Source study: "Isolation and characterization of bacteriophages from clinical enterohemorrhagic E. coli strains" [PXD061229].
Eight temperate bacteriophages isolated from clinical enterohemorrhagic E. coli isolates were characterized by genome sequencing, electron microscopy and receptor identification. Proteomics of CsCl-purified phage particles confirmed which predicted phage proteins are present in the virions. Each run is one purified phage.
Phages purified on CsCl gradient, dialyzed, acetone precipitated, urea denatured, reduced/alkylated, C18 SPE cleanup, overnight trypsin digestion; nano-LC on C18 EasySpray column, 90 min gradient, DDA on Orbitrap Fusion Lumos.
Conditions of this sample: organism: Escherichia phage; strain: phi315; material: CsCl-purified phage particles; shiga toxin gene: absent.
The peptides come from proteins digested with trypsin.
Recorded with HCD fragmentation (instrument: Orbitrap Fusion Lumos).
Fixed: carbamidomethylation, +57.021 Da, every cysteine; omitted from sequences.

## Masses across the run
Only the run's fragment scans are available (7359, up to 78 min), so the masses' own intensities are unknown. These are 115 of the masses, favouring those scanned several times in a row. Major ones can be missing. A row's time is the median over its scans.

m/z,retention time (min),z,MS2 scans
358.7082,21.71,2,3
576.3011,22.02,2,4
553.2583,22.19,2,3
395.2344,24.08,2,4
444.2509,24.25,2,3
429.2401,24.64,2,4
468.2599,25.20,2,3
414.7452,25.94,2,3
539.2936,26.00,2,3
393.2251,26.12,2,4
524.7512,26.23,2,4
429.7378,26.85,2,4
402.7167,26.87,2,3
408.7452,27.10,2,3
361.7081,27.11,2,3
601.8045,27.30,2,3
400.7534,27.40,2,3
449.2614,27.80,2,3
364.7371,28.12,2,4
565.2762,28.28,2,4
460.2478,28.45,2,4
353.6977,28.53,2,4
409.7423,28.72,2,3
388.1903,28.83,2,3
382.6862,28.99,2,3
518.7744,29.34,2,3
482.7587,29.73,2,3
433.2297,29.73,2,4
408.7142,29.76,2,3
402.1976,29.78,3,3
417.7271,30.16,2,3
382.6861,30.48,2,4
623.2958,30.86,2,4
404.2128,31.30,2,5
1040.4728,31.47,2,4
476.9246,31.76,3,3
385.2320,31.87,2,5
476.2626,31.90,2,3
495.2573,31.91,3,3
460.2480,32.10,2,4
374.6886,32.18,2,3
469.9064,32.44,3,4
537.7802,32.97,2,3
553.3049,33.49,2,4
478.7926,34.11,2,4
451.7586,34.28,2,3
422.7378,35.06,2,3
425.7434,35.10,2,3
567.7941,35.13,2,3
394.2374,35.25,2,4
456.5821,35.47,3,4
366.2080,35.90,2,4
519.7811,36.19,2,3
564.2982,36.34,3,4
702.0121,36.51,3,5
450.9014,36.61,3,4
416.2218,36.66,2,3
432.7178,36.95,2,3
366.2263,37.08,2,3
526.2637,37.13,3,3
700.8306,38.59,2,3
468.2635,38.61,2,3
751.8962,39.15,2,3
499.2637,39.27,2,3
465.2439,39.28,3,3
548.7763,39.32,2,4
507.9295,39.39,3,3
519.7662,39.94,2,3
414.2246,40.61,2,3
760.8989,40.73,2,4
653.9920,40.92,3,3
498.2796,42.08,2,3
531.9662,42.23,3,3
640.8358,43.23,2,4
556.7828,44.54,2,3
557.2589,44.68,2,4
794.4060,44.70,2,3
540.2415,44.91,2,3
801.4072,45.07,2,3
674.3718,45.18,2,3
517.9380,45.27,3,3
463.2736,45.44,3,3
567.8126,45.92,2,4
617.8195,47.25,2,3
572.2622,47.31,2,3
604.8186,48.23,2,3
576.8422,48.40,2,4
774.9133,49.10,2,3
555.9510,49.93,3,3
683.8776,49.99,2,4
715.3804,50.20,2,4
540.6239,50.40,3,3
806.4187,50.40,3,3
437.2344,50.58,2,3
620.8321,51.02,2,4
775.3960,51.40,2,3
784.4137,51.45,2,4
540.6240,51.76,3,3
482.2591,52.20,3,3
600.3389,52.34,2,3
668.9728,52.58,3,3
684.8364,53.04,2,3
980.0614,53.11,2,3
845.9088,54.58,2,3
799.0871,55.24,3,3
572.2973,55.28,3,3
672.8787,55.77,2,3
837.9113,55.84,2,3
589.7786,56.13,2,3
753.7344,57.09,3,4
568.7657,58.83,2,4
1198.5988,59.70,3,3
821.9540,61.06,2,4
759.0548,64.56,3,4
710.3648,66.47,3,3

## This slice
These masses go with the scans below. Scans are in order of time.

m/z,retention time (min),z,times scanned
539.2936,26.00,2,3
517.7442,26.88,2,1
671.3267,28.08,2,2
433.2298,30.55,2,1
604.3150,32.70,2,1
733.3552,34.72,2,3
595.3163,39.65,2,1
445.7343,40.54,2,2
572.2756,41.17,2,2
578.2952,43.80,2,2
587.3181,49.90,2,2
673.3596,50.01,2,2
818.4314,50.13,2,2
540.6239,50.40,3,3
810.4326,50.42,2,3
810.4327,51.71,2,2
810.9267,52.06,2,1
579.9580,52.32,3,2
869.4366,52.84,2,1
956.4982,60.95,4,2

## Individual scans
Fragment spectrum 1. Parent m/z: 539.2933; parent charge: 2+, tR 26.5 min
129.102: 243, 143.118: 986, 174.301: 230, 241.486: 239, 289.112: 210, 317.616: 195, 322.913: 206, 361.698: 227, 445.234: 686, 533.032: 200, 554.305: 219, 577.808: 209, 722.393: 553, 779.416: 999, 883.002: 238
Peptide: GIQGPAGPAGPR [90%]
Peak identities: 143.118 a2, 361.698 y8++, 554.305 y6, 722.393 y8, 779.416 y9

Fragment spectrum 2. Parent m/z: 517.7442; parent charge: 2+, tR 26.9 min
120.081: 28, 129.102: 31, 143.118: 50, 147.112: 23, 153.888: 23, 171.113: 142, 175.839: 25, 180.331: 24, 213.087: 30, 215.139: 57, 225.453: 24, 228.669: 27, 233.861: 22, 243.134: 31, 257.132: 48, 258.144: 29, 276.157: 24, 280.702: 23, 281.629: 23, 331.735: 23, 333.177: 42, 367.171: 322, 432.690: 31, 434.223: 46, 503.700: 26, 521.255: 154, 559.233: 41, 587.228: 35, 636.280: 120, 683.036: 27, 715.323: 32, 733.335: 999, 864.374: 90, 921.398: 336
Peptide: IGMPDSTGEK [99%]
Peak identities: 129.102 y1-H2O, 143.118 a2, 147.112 y1, 171.113 b2, 213.087 int. PD, 258.144 y2-H2O, 276.157 y2, 333.177 y3, 367.171 y7++, 432.690 y8++, 434.223 y4, 521.255 y5, 587.228 int. PDSTGE, 636.280 y6, 715.323 y7-H2O, 733.335 y7, 864.374 y8, 921.398 y9

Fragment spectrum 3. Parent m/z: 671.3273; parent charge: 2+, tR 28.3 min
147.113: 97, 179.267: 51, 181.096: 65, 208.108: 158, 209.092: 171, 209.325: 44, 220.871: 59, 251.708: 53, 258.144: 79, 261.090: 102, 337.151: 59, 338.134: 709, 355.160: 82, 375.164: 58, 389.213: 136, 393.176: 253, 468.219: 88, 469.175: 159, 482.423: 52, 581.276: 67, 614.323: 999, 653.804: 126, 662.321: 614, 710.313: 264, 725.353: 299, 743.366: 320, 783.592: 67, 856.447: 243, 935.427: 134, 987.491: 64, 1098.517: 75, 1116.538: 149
Peptide: QPEMLEPQNQK [99%]
Peak identities: 147.113 y1, 208.108 b2-H2O, 209.092 b2-NH3, 258.144 y2-NH3, 261.090 int. EM, 337.151 b3-H2O, 338.134 b3-NH3, 355.160 b3, 389.213 y3, 468.219 int. PQNQ, 469.175 b4-NH3, 581.276 b5-H2O, 614.323 y5, 662.321 precursor-H2O++, 710.313 b6-H2O, 725.353 y6-H2O, 743.366 y6, 856.447 y7, 935.427 b8-H2O, 987.491 y8, 1098.517 y9-H2O, 1116.538 y9

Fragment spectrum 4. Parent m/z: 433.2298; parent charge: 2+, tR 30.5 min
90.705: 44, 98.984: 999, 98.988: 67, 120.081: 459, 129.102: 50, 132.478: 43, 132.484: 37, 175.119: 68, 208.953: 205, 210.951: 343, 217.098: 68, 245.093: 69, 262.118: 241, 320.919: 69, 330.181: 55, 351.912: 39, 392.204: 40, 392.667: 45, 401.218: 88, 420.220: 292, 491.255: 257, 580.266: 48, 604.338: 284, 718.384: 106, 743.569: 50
Peptide: FNLASSAR [99%]
Peak identities: 120.081 imm F, 175.119 y1, 245.093 b2-NH3, 262.118 b2, 420.220 y4, 491.255 y5, 604.338 y6, 718.384 y7

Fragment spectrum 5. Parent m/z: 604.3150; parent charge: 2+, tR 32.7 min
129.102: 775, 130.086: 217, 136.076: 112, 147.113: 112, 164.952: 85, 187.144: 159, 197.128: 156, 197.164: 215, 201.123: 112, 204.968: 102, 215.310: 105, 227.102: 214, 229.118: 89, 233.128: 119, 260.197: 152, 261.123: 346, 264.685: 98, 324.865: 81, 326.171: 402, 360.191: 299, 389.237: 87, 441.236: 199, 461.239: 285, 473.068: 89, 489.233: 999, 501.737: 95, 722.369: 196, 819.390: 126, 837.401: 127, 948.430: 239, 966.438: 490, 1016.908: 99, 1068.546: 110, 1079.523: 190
Peptide: KIEDFGEEIK [99%]
Peak identities: 129.102 y1-H2O, 130.086 y1-NH3, 147.113 y1, 260.197 y2, 389.237 y3, 722.369 y6, 819.390 b7, 837.401 y7, 948.430 b8, 966.438 y8, 1079.523 y9

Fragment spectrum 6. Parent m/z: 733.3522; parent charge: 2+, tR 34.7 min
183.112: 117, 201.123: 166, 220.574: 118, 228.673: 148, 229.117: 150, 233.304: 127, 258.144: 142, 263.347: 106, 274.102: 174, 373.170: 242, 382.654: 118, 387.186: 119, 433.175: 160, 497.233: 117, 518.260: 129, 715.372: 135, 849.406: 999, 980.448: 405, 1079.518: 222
Peptide: ISGEVMPYADQQK [99%]
Peak identities: 183.112 b2-H2O, 201.123 b2, 229.117 int. EV, 258.144 b3, 274.102 int. SGE, 373.170 int. SGEV, 387.186 b4, 518.260 y4, 849.406 y7, 980.448 y8, 1079.518 y9

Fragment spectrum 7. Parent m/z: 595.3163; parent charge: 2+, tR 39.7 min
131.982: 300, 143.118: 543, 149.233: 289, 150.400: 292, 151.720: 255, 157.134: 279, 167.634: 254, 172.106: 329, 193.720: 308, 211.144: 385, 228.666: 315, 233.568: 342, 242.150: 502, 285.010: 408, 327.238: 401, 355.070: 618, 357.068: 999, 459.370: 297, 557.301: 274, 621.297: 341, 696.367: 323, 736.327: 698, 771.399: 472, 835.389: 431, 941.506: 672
Peptide: LAGIVDDM[Oxidation]LAR [90%]
Peak identities: 157.134 a2, 242.150 b3, 557.301 y5-CH4SO, 621.297 y5, 736.327 y6, 771.399 y7-CH4SO, 835.389 y7, 941.506 y9-CH4SO

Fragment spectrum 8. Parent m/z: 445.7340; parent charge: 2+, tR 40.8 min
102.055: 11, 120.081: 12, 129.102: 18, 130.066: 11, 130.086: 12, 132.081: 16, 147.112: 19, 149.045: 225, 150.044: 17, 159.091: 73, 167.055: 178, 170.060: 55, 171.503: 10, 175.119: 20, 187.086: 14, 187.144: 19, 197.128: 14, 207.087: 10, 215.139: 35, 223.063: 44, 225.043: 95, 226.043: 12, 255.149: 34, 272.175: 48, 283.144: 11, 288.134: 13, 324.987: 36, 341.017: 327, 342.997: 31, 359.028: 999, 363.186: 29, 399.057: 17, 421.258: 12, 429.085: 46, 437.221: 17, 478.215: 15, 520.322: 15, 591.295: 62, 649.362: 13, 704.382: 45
Peptide: WLLDSEK [90%]
Peak identities: 102.055 imm E, 129.102 y1-H2O, 130.086 y1-NH3, 147.112 y1, 159.091 imm W, 272.175 a2, 363.186 y3, 437.221 precursor-NH3++, 478.215 y4, 591.295 y5, 704.382 y6

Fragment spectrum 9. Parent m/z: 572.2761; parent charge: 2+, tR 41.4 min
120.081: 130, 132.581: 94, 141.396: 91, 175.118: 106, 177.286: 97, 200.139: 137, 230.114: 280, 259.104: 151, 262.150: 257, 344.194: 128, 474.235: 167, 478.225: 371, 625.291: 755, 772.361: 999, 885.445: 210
Peptide: GSNLFFSESR [99%]
Peak identities: 120.081 imm F, 175.118 y1, 259.104 b3, 262.150 y2, 478.225 y4, 625.291 y5, 772.361 y6, 885.445 y7

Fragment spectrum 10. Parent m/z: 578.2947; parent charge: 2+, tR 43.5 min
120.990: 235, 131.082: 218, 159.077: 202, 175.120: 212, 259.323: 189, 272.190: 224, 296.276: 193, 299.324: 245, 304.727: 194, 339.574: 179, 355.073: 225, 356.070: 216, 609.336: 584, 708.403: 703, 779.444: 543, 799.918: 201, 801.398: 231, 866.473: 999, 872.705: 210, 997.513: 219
Peptide: SAMSAVYASLR [99%]
Peak identities: 131.082 a2, 159.077 b2, 175.120 y1, 609.336 y5, 708.403 y6, 779.444 y7, 866.473 y8, 997.513 y9

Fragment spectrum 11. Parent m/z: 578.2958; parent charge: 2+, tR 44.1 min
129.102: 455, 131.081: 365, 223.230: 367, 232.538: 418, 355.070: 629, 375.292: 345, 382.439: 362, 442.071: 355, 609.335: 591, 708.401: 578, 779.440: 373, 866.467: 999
The same precursor as scan 10. Shared peaks include scan 10's y5, y6, y7 and y8.
Peptide: SAMSAVYASLR [90%]
Peak identities: 131.081 a2, 609.335 y5, 708.401 y6, 779.440 y7, 866.467 y8

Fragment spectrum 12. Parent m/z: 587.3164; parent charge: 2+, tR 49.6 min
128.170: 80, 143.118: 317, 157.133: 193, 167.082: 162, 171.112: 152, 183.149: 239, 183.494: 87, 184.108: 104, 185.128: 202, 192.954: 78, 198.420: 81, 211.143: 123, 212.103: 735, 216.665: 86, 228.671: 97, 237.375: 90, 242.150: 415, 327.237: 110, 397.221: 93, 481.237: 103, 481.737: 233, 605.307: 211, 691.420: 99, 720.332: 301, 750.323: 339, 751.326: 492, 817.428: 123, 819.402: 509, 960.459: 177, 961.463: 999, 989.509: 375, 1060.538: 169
Against scan 7, the neutral mass is about 16.00 Da lighter. Shared peaks include scan 7's b3. Moved by the same mass: scan 7's y5 to 605.307, y6 to 720.332, y7 to 819.402.
Peptide: LAGIVDDMLAR [99%]
Peak identities: 157.133 a2, 185.128 b2, 242.150 b3, 605.307 y5, 720.332 y6, 819.402 y7, 989.509 y9, 1060.538 y10

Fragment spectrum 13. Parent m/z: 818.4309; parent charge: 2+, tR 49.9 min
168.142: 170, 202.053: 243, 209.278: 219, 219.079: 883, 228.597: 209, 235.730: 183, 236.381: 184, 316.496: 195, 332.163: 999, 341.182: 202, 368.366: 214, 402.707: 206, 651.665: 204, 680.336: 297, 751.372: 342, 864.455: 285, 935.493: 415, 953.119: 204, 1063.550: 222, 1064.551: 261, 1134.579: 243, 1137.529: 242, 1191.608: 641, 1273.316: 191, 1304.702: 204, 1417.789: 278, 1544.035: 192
Peptide: AM[Oxidation]LLGAQALANAYGQK [99%]
Peak identities: 219.079 b2, 332.163 b3, 680.336 y6, 751.372 y7, 864.455 y8, 935.493 y9, 1063.550 y10, 1064.551 y10 13C, 1134.579 y11, 1191.608 y12, 1304.702 y13, 1417.789 y14

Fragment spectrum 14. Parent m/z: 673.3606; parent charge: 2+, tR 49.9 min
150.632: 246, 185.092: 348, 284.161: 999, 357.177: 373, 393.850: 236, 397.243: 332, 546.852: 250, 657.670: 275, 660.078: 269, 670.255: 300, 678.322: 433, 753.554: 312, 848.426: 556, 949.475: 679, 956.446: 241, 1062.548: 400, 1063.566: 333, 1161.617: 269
Peptide: VSPLLSTYFYR [60%]; or none of these [40%]
Peak identities: 284.161 b3, 397.243 b4, 949.475 y7, 1062.548 y8

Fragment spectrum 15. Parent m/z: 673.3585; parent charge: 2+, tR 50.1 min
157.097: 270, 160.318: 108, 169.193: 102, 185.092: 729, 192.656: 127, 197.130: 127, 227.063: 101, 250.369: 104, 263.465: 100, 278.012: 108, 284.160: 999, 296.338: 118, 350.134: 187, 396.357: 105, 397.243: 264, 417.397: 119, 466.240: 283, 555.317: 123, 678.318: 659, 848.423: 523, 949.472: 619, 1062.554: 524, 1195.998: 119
Peptide: VSPLLSTYFYR [60%]; or none of these [40%]
Peak identities: 157.097 int. SP-CO, 185.092 int. SP, 284.160 b3, 397.243 b4, 466.240 y7-H2O++, 949.472 y7, 1062.554 y8

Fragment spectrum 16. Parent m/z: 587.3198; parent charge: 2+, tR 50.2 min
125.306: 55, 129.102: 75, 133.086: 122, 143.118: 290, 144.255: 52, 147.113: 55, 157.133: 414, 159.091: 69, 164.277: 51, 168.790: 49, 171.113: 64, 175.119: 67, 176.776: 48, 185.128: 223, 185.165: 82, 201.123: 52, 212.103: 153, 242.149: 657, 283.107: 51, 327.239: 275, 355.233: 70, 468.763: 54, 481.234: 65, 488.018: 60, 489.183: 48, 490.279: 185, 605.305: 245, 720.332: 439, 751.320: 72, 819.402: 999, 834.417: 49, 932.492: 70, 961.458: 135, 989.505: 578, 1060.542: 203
Same precursor as scan 12. Recurring here: that scan's b2, b3, y5, y6, y7, y9 and y10.
Peptide: LAGIVDDMLAR [99%]
Peak identities: 143.118 int. GI-CO, 157.133 a2, 171.113 int. GI, 175.119 y1, 185.128 b2, 242.149 b3, 327.239 a4, 355.233 b4, 490.279 y4, 605.305 y5, 720.332 y6, 819.402 y7, 932.492 y8, 989.505 y9, 1060.542 y10

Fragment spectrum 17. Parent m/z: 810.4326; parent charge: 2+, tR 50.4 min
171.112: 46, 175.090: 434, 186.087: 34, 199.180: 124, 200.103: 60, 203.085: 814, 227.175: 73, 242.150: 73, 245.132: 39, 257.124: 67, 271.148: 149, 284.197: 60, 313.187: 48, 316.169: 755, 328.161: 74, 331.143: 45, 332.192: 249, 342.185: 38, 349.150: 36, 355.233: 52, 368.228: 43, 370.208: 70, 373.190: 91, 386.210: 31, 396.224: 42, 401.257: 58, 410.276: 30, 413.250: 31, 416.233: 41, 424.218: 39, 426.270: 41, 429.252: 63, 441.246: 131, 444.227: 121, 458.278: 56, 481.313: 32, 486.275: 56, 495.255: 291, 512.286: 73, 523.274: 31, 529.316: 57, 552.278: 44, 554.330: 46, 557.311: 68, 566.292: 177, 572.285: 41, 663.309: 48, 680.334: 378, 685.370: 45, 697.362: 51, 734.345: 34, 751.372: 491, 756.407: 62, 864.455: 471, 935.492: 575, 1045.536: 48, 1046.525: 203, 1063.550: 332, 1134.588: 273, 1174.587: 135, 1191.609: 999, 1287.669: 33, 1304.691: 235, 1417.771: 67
Relative to scan 13, the neutral mass is about 16.00 Da lighter. Recurring here: scan 13's y7, y8, y9, y10, y11, y12, y13 and y14. Shifted by that mass: scan 13's b2 to 203.085, b3 to 316.169.
Peptide: AMLLGAQALANAYGQK [99%]
Peak identities: 171.112 int. LG, 175.090 a2, 186.087 int. AN, 199.180 int. LL-CO, 200.103 int. AQ, 203.085 b2, 227.175 int. LL, 242.150 int. LGA, 245.132 int. ML, 257.124 int. GAQ, 284.197 int. LLG, 313.187 int. QAL, 316.169 b3, 328.161 int. GAQA, 332.192 y3, 349.150 int. NAY, 355.233 int. LLGA, 370.208 int. LGAQ, 401.257 a4, 424.218 y8-NH3++, 429.252 b4, 458.278 a5, 486.275 b5, 495.255 y4, 529.316 a6, 557.311 b6, 566.292 y5, 663.309 y6-NH3, 680.334 y6, 685.370 b7, 734.345 y7-NH3, 751.372 y7, 756.407 b8, 864.455 y8, 935.492 y9, 1046.525 y10-NH3, 1063.550 y10, 1134.588 y11, 1174.587 y12-NH3, 1191.609 y12, 1287.669 y13-NH3, 1304.691 y13, 1417.771 y14

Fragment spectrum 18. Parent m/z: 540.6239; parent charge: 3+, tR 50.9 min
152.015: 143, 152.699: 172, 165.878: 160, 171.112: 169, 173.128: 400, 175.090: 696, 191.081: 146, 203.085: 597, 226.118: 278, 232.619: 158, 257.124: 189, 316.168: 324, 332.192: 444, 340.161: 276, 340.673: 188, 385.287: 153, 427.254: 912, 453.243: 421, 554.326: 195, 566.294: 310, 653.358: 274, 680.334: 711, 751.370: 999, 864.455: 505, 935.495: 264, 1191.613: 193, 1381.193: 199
Same neutral mass as scan 17, at another charge and at about the same time. The peaks in common include scan 17's b3, y3, y5, y6, y7, y8, y9 and y12.
Peptide: AMLLGAQALANAYGQK [99%]
Peak identities: 171.112 int. LG, 175.090 a2, 203.085 b2, 257.124 int. GAQ, 316.168 b3, 332.192 y3, 340.673 y6++, 566.294 y5, 680.334 y6, 751.370 y7, 864.455 y8, 935.495 y9, 1191.613 y12

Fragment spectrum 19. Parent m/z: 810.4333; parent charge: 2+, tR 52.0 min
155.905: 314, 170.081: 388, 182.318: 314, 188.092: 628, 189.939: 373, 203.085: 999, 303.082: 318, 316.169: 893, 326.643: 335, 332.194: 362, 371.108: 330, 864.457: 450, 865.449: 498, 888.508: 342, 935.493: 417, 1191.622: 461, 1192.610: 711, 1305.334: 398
Same precursor as scan 17, but 2 min later. Shared peaks include scan 17's b2, b3, y3, y8, y9 and y12.
Peptide: AMLLGAQALANAYGQK [90%]
Peak identities: 203.085 b2, 316.169 b3, 332.194 y3, 864.457 y8, 935.493 y9, 1191.622 y12

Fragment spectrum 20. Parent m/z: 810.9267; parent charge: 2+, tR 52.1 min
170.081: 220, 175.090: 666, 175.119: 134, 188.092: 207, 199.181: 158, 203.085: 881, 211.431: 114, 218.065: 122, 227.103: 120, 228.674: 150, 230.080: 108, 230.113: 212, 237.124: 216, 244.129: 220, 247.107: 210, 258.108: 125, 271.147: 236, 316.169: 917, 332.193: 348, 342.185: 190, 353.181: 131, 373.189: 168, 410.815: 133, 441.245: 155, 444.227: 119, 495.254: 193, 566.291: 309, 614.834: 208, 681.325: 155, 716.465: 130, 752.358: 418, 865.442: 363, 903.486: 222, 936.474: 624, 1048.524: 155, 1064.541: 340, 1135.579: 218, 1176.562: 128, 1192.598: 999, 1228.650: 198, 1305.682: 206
Relative to scan 19, the neutral mass is about 0.99 Da heavier. Recurring here: that scan's b2, b3 and y3. Shifted by that mass: scan 19's y8 to 865.442, y9 to 936.474, y12 to 1192.598.
Peptide: AMLLGAQALAN[Deamidated]AYGQK [99%]
Peak identities: 175.090 a2, 203.085 b2, 258.108 int. AN[Deamidated]A, 316.169 b3, 332.193 y3, 495.254 y4, 566.291 y5, 681.325 y6, 752.358 y7, 865.442 y8, 936.474 y9, 1064.541 y10, 1135.579 y11, 1192.598 y12, 1305.682 y13

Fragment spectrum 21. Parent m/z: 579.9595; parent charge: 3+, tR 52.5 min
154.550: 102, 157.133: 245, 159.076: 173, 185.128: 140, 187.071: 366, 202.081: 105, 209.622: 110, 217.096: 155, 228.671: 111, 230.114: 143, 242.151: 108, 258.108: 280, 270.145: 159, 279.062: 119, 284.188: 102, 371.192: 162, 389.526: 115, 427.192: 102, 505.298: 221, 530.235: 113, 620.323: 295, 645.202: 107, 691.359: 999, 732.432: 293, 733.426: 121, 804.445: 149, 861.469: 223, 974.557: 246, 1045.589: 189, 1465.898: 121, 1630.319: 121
Peptide: ADALQSFNSLADSSLAK [90%]
Peak identities: 157.133 int. AL-CO, 159.076 a2, 185.128 int. AL, 187.071 b2, 202.081 int. NS, 230.114 a3, 242.151 int. LQ, 258.108 b3, 371.192 b4, 505.298 y5, 620.323 y6, 691.359 y7, 804.445 y8

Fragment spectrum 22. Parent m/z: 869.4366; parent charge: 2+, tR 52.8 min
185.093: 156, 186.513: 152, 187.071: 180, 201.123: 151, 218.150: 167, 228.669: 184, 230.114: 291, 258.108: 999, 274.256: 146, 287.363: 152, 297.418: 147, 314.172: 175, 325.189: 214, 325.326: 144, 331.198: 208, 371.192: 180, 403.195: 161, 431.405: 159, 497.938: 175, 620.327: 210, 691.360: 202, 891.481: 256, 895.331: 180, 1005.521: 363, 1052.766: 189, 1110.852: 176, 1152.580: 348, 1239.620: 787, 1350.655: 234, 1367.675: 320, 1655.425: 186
Same neutral mass as scan 21, at another charge and at about the same time. The peaks in common include that scan's b2, b3, b4, y6 and y7.
Peptide: ADALQSFNSLADSSLAK [99%]
Peak identities: 187.071 b2, 201.123 y2-NH3, 218.150 y2, 230.114 a3, 258.108 b3, 371.192 b4, 620.327 y6, 691.360 y7, 891.481 y9, 1005.521 y10, 1152.580 y11, 1239.620 y12, 1350.655 y13-NH3, 1367.675 y13

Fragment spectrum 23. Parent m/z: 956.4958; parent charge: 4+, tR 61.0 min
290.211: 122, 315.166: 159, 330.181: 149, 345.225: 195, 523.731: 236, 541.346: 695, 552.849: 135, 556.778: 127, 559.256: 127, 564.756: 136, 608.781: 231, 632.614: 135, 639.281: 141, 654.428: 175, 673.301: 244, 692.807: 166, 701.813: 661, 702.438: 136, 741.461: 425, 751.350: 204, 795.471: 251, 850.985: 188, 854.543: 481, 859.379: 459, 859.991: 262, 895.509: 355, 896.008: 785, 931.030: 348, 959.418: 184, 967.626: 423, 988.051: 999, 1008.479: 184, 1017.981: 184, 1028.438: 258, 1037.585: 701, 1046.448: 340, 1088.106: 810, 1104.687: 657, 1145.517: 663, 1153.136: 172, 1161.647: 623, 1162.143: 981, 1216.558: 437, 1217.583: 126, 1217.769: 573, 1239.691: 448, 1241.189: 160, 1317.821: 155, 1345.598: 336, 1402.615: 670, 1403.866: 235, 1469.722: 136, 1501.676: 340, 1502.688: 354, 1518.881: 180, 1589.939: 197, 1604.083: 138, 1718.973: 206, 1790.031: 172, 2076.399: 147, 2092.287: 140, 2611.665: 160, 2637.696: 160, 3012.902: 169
Peptide: VYTGTHGNESVAEGVFTVNAAEADSVIHLLSLPVGIR [90%]; or VYTGTHGNESVAEGVFTVNAAEADSVIHLLSLPIGVR [10%]
The evidence is split between these peptides.
Peak identities under the best match: 315.166 int. TVN, 345.225 y3, 523.731 b10++, 541.346 y5, 552.849 y10++, 564.756 b11-NH3++, 608.781 b12++, 654.428 y6, 673.301 b13++, 692.807 b14-H2O++, 701.813 b14++, 702.438 y13++, 741.461 y7, 751.350 b15++, 795.471 y15++, 850.985 y16-H2O++, 854.543 y8, 859.991 y16++, 895.509 y17++, 931.030 y18++, 959.418 b9, 967.626 y9, 988.051 y19++, 1008.479 b20-H2O++, 1028.438 b10-H2O, 1037.585 y20++, 1046.448 b10, 1088.106 y21++, 1104.687 y10, 1145.517 b11, 1153.136 y22-NH3++, 1161.647 y22++, 1162.143 y22++ 13C, 1216.558 b12, 1217.769 y11, 1239.691 y24++, 1345.598 b13, 1402.615 b14, 1403.866 y13, 1501.676 b15, 1502.688 b15 13C, 1518.881 y14, 1589.939 y15, 1718.973 y16, 1790.031 y17

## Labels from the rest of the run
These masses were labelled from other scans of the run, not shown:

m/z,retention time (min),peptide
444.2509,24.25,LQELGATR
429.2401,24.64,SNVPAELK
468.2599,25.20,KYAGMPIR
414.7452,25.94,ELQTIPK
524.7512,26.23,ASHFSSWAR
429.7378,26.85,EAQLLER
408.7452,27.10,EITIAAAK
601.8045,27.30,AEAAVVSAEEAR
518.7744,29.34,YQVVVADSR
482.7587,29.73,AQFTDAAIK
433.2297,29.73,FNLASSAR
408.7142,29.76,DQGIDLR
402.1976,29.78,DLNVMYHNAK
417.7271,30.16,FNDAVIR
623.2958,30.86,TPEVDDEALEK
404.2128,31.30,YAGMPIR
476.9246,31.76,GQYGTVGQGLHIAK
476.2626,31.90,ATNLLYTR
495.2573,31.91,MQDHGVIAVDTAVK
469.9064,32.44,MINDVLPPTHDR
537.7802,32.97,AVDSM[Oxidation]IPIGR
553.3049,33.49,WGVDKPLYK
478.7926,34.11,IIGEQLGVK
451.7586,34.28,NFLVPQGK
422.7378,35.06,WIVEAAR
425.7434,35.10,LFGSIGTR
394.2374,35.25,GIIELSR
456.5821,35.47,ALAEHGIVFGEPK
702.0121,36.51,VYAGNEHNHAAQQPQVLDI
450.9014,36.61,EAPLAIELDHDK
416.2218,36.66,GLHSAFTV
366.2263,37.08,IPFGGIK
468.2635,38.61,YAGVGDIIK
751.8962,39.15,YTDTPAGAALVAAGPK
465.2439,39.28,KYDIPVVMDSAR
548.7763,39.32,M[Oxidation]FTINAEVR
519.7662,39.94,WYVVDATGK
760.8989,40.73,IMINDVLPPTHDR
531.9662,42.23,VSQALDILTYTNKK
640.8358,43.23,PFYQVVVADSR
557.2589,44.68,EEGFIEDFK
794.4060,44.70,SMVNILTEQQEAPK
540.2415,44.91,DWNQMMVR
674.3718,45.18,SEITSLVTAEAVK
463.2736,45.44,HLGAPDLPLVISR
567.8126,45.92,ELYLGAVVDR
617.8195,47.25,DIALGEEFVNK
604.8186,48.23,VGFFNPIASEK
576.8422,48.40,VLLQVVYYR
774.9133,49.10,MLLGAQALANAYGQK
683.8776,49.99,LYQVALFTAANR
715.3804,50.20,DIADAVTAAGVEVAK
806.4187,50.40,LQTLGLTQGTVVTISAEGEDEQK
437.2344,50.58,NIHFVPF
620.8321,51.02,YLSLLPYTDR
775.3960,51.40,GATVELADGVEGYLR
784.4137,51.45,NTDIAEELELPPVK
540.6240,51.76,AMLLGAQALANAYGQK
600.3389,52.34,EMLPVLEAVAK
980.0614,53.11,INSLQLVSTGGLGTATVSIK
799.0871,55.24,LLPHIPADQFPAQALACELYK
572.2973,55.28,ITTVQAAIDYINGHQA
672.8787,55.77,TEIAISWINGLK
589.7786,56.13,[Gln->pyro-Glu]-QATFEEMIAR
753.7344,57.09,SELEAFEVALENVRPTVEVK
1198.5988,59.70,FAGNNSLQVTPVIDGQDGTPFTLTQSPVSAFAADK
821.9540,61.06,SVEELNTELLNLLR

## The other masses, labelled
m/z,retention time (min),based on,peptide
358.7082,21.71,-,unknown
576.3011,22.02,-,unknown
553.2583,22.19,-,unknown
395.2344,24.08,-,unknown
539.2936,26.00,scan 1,GIQGPAGPAGPR
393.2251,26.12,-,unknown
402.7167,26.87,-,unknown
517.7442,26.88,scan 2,IGMPDSTGEK
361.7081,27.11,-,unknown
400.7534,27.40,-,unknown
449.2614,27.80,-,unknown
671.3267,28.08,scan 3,QPEMLEPQNQK
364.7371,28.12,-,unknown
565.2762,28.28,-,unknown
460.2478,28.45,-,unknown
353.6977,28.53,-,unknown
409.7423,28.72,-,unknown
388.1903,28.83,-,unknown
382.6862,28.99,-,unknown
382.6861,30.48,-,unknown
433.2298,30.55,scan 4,FNLASSAR
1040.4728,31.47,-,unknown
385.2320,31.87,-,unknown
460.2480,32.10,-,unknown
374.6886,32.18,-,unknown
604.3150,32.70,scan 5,KIEDFGEEIK
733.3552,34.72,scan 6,ISGEVMPYADQQK
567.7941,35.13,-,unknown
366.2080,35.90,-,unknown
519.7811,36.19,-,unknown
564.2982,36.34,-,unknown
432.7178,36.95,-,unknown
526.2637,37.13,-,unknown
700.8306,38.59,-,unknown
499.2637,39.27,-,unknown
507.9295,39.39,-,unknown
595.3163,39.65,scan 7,LAGIVDDM[Oxidation]LAR
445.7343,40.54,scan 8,WLLDSEK
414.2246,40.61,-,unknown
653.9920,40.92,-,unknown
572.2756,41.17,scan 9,GSNLFFSESR
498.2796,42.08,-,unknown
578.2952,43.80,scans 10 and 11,SAMSAVYASLR
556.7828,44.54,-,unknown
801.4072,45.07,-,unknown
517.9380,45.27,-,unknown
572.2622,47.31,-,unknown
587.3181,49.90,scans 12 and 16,LAGIVDDMLAR
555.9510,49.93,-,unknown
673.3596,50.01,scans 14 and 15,VSPLLSTYFYR (uncertain)
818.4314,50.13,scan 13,AM[Oxidation]LLGAQALANAYGQK
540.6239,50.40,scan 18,AMLLGAQALANAYGQK
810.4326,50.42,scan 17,AMLLGAQALANAYGQK
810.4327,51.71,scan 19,AMLLGAQALANAYGQK
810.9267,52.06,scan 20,AMLLGAQALAN[Deamidated]AYGQK
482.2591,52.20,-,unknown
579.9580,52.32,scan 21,ADALQSFNSLADSSLAK
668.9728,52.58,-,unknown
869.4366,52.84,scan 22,ADALQSFNSLADSSLAK
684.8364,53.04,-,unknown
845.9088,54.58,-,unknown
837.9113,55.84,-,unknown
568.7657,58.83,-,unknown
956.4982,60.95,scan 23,VYTGTHGNESVAEGVFTVNAAEADSVIHLLSLPVGIR
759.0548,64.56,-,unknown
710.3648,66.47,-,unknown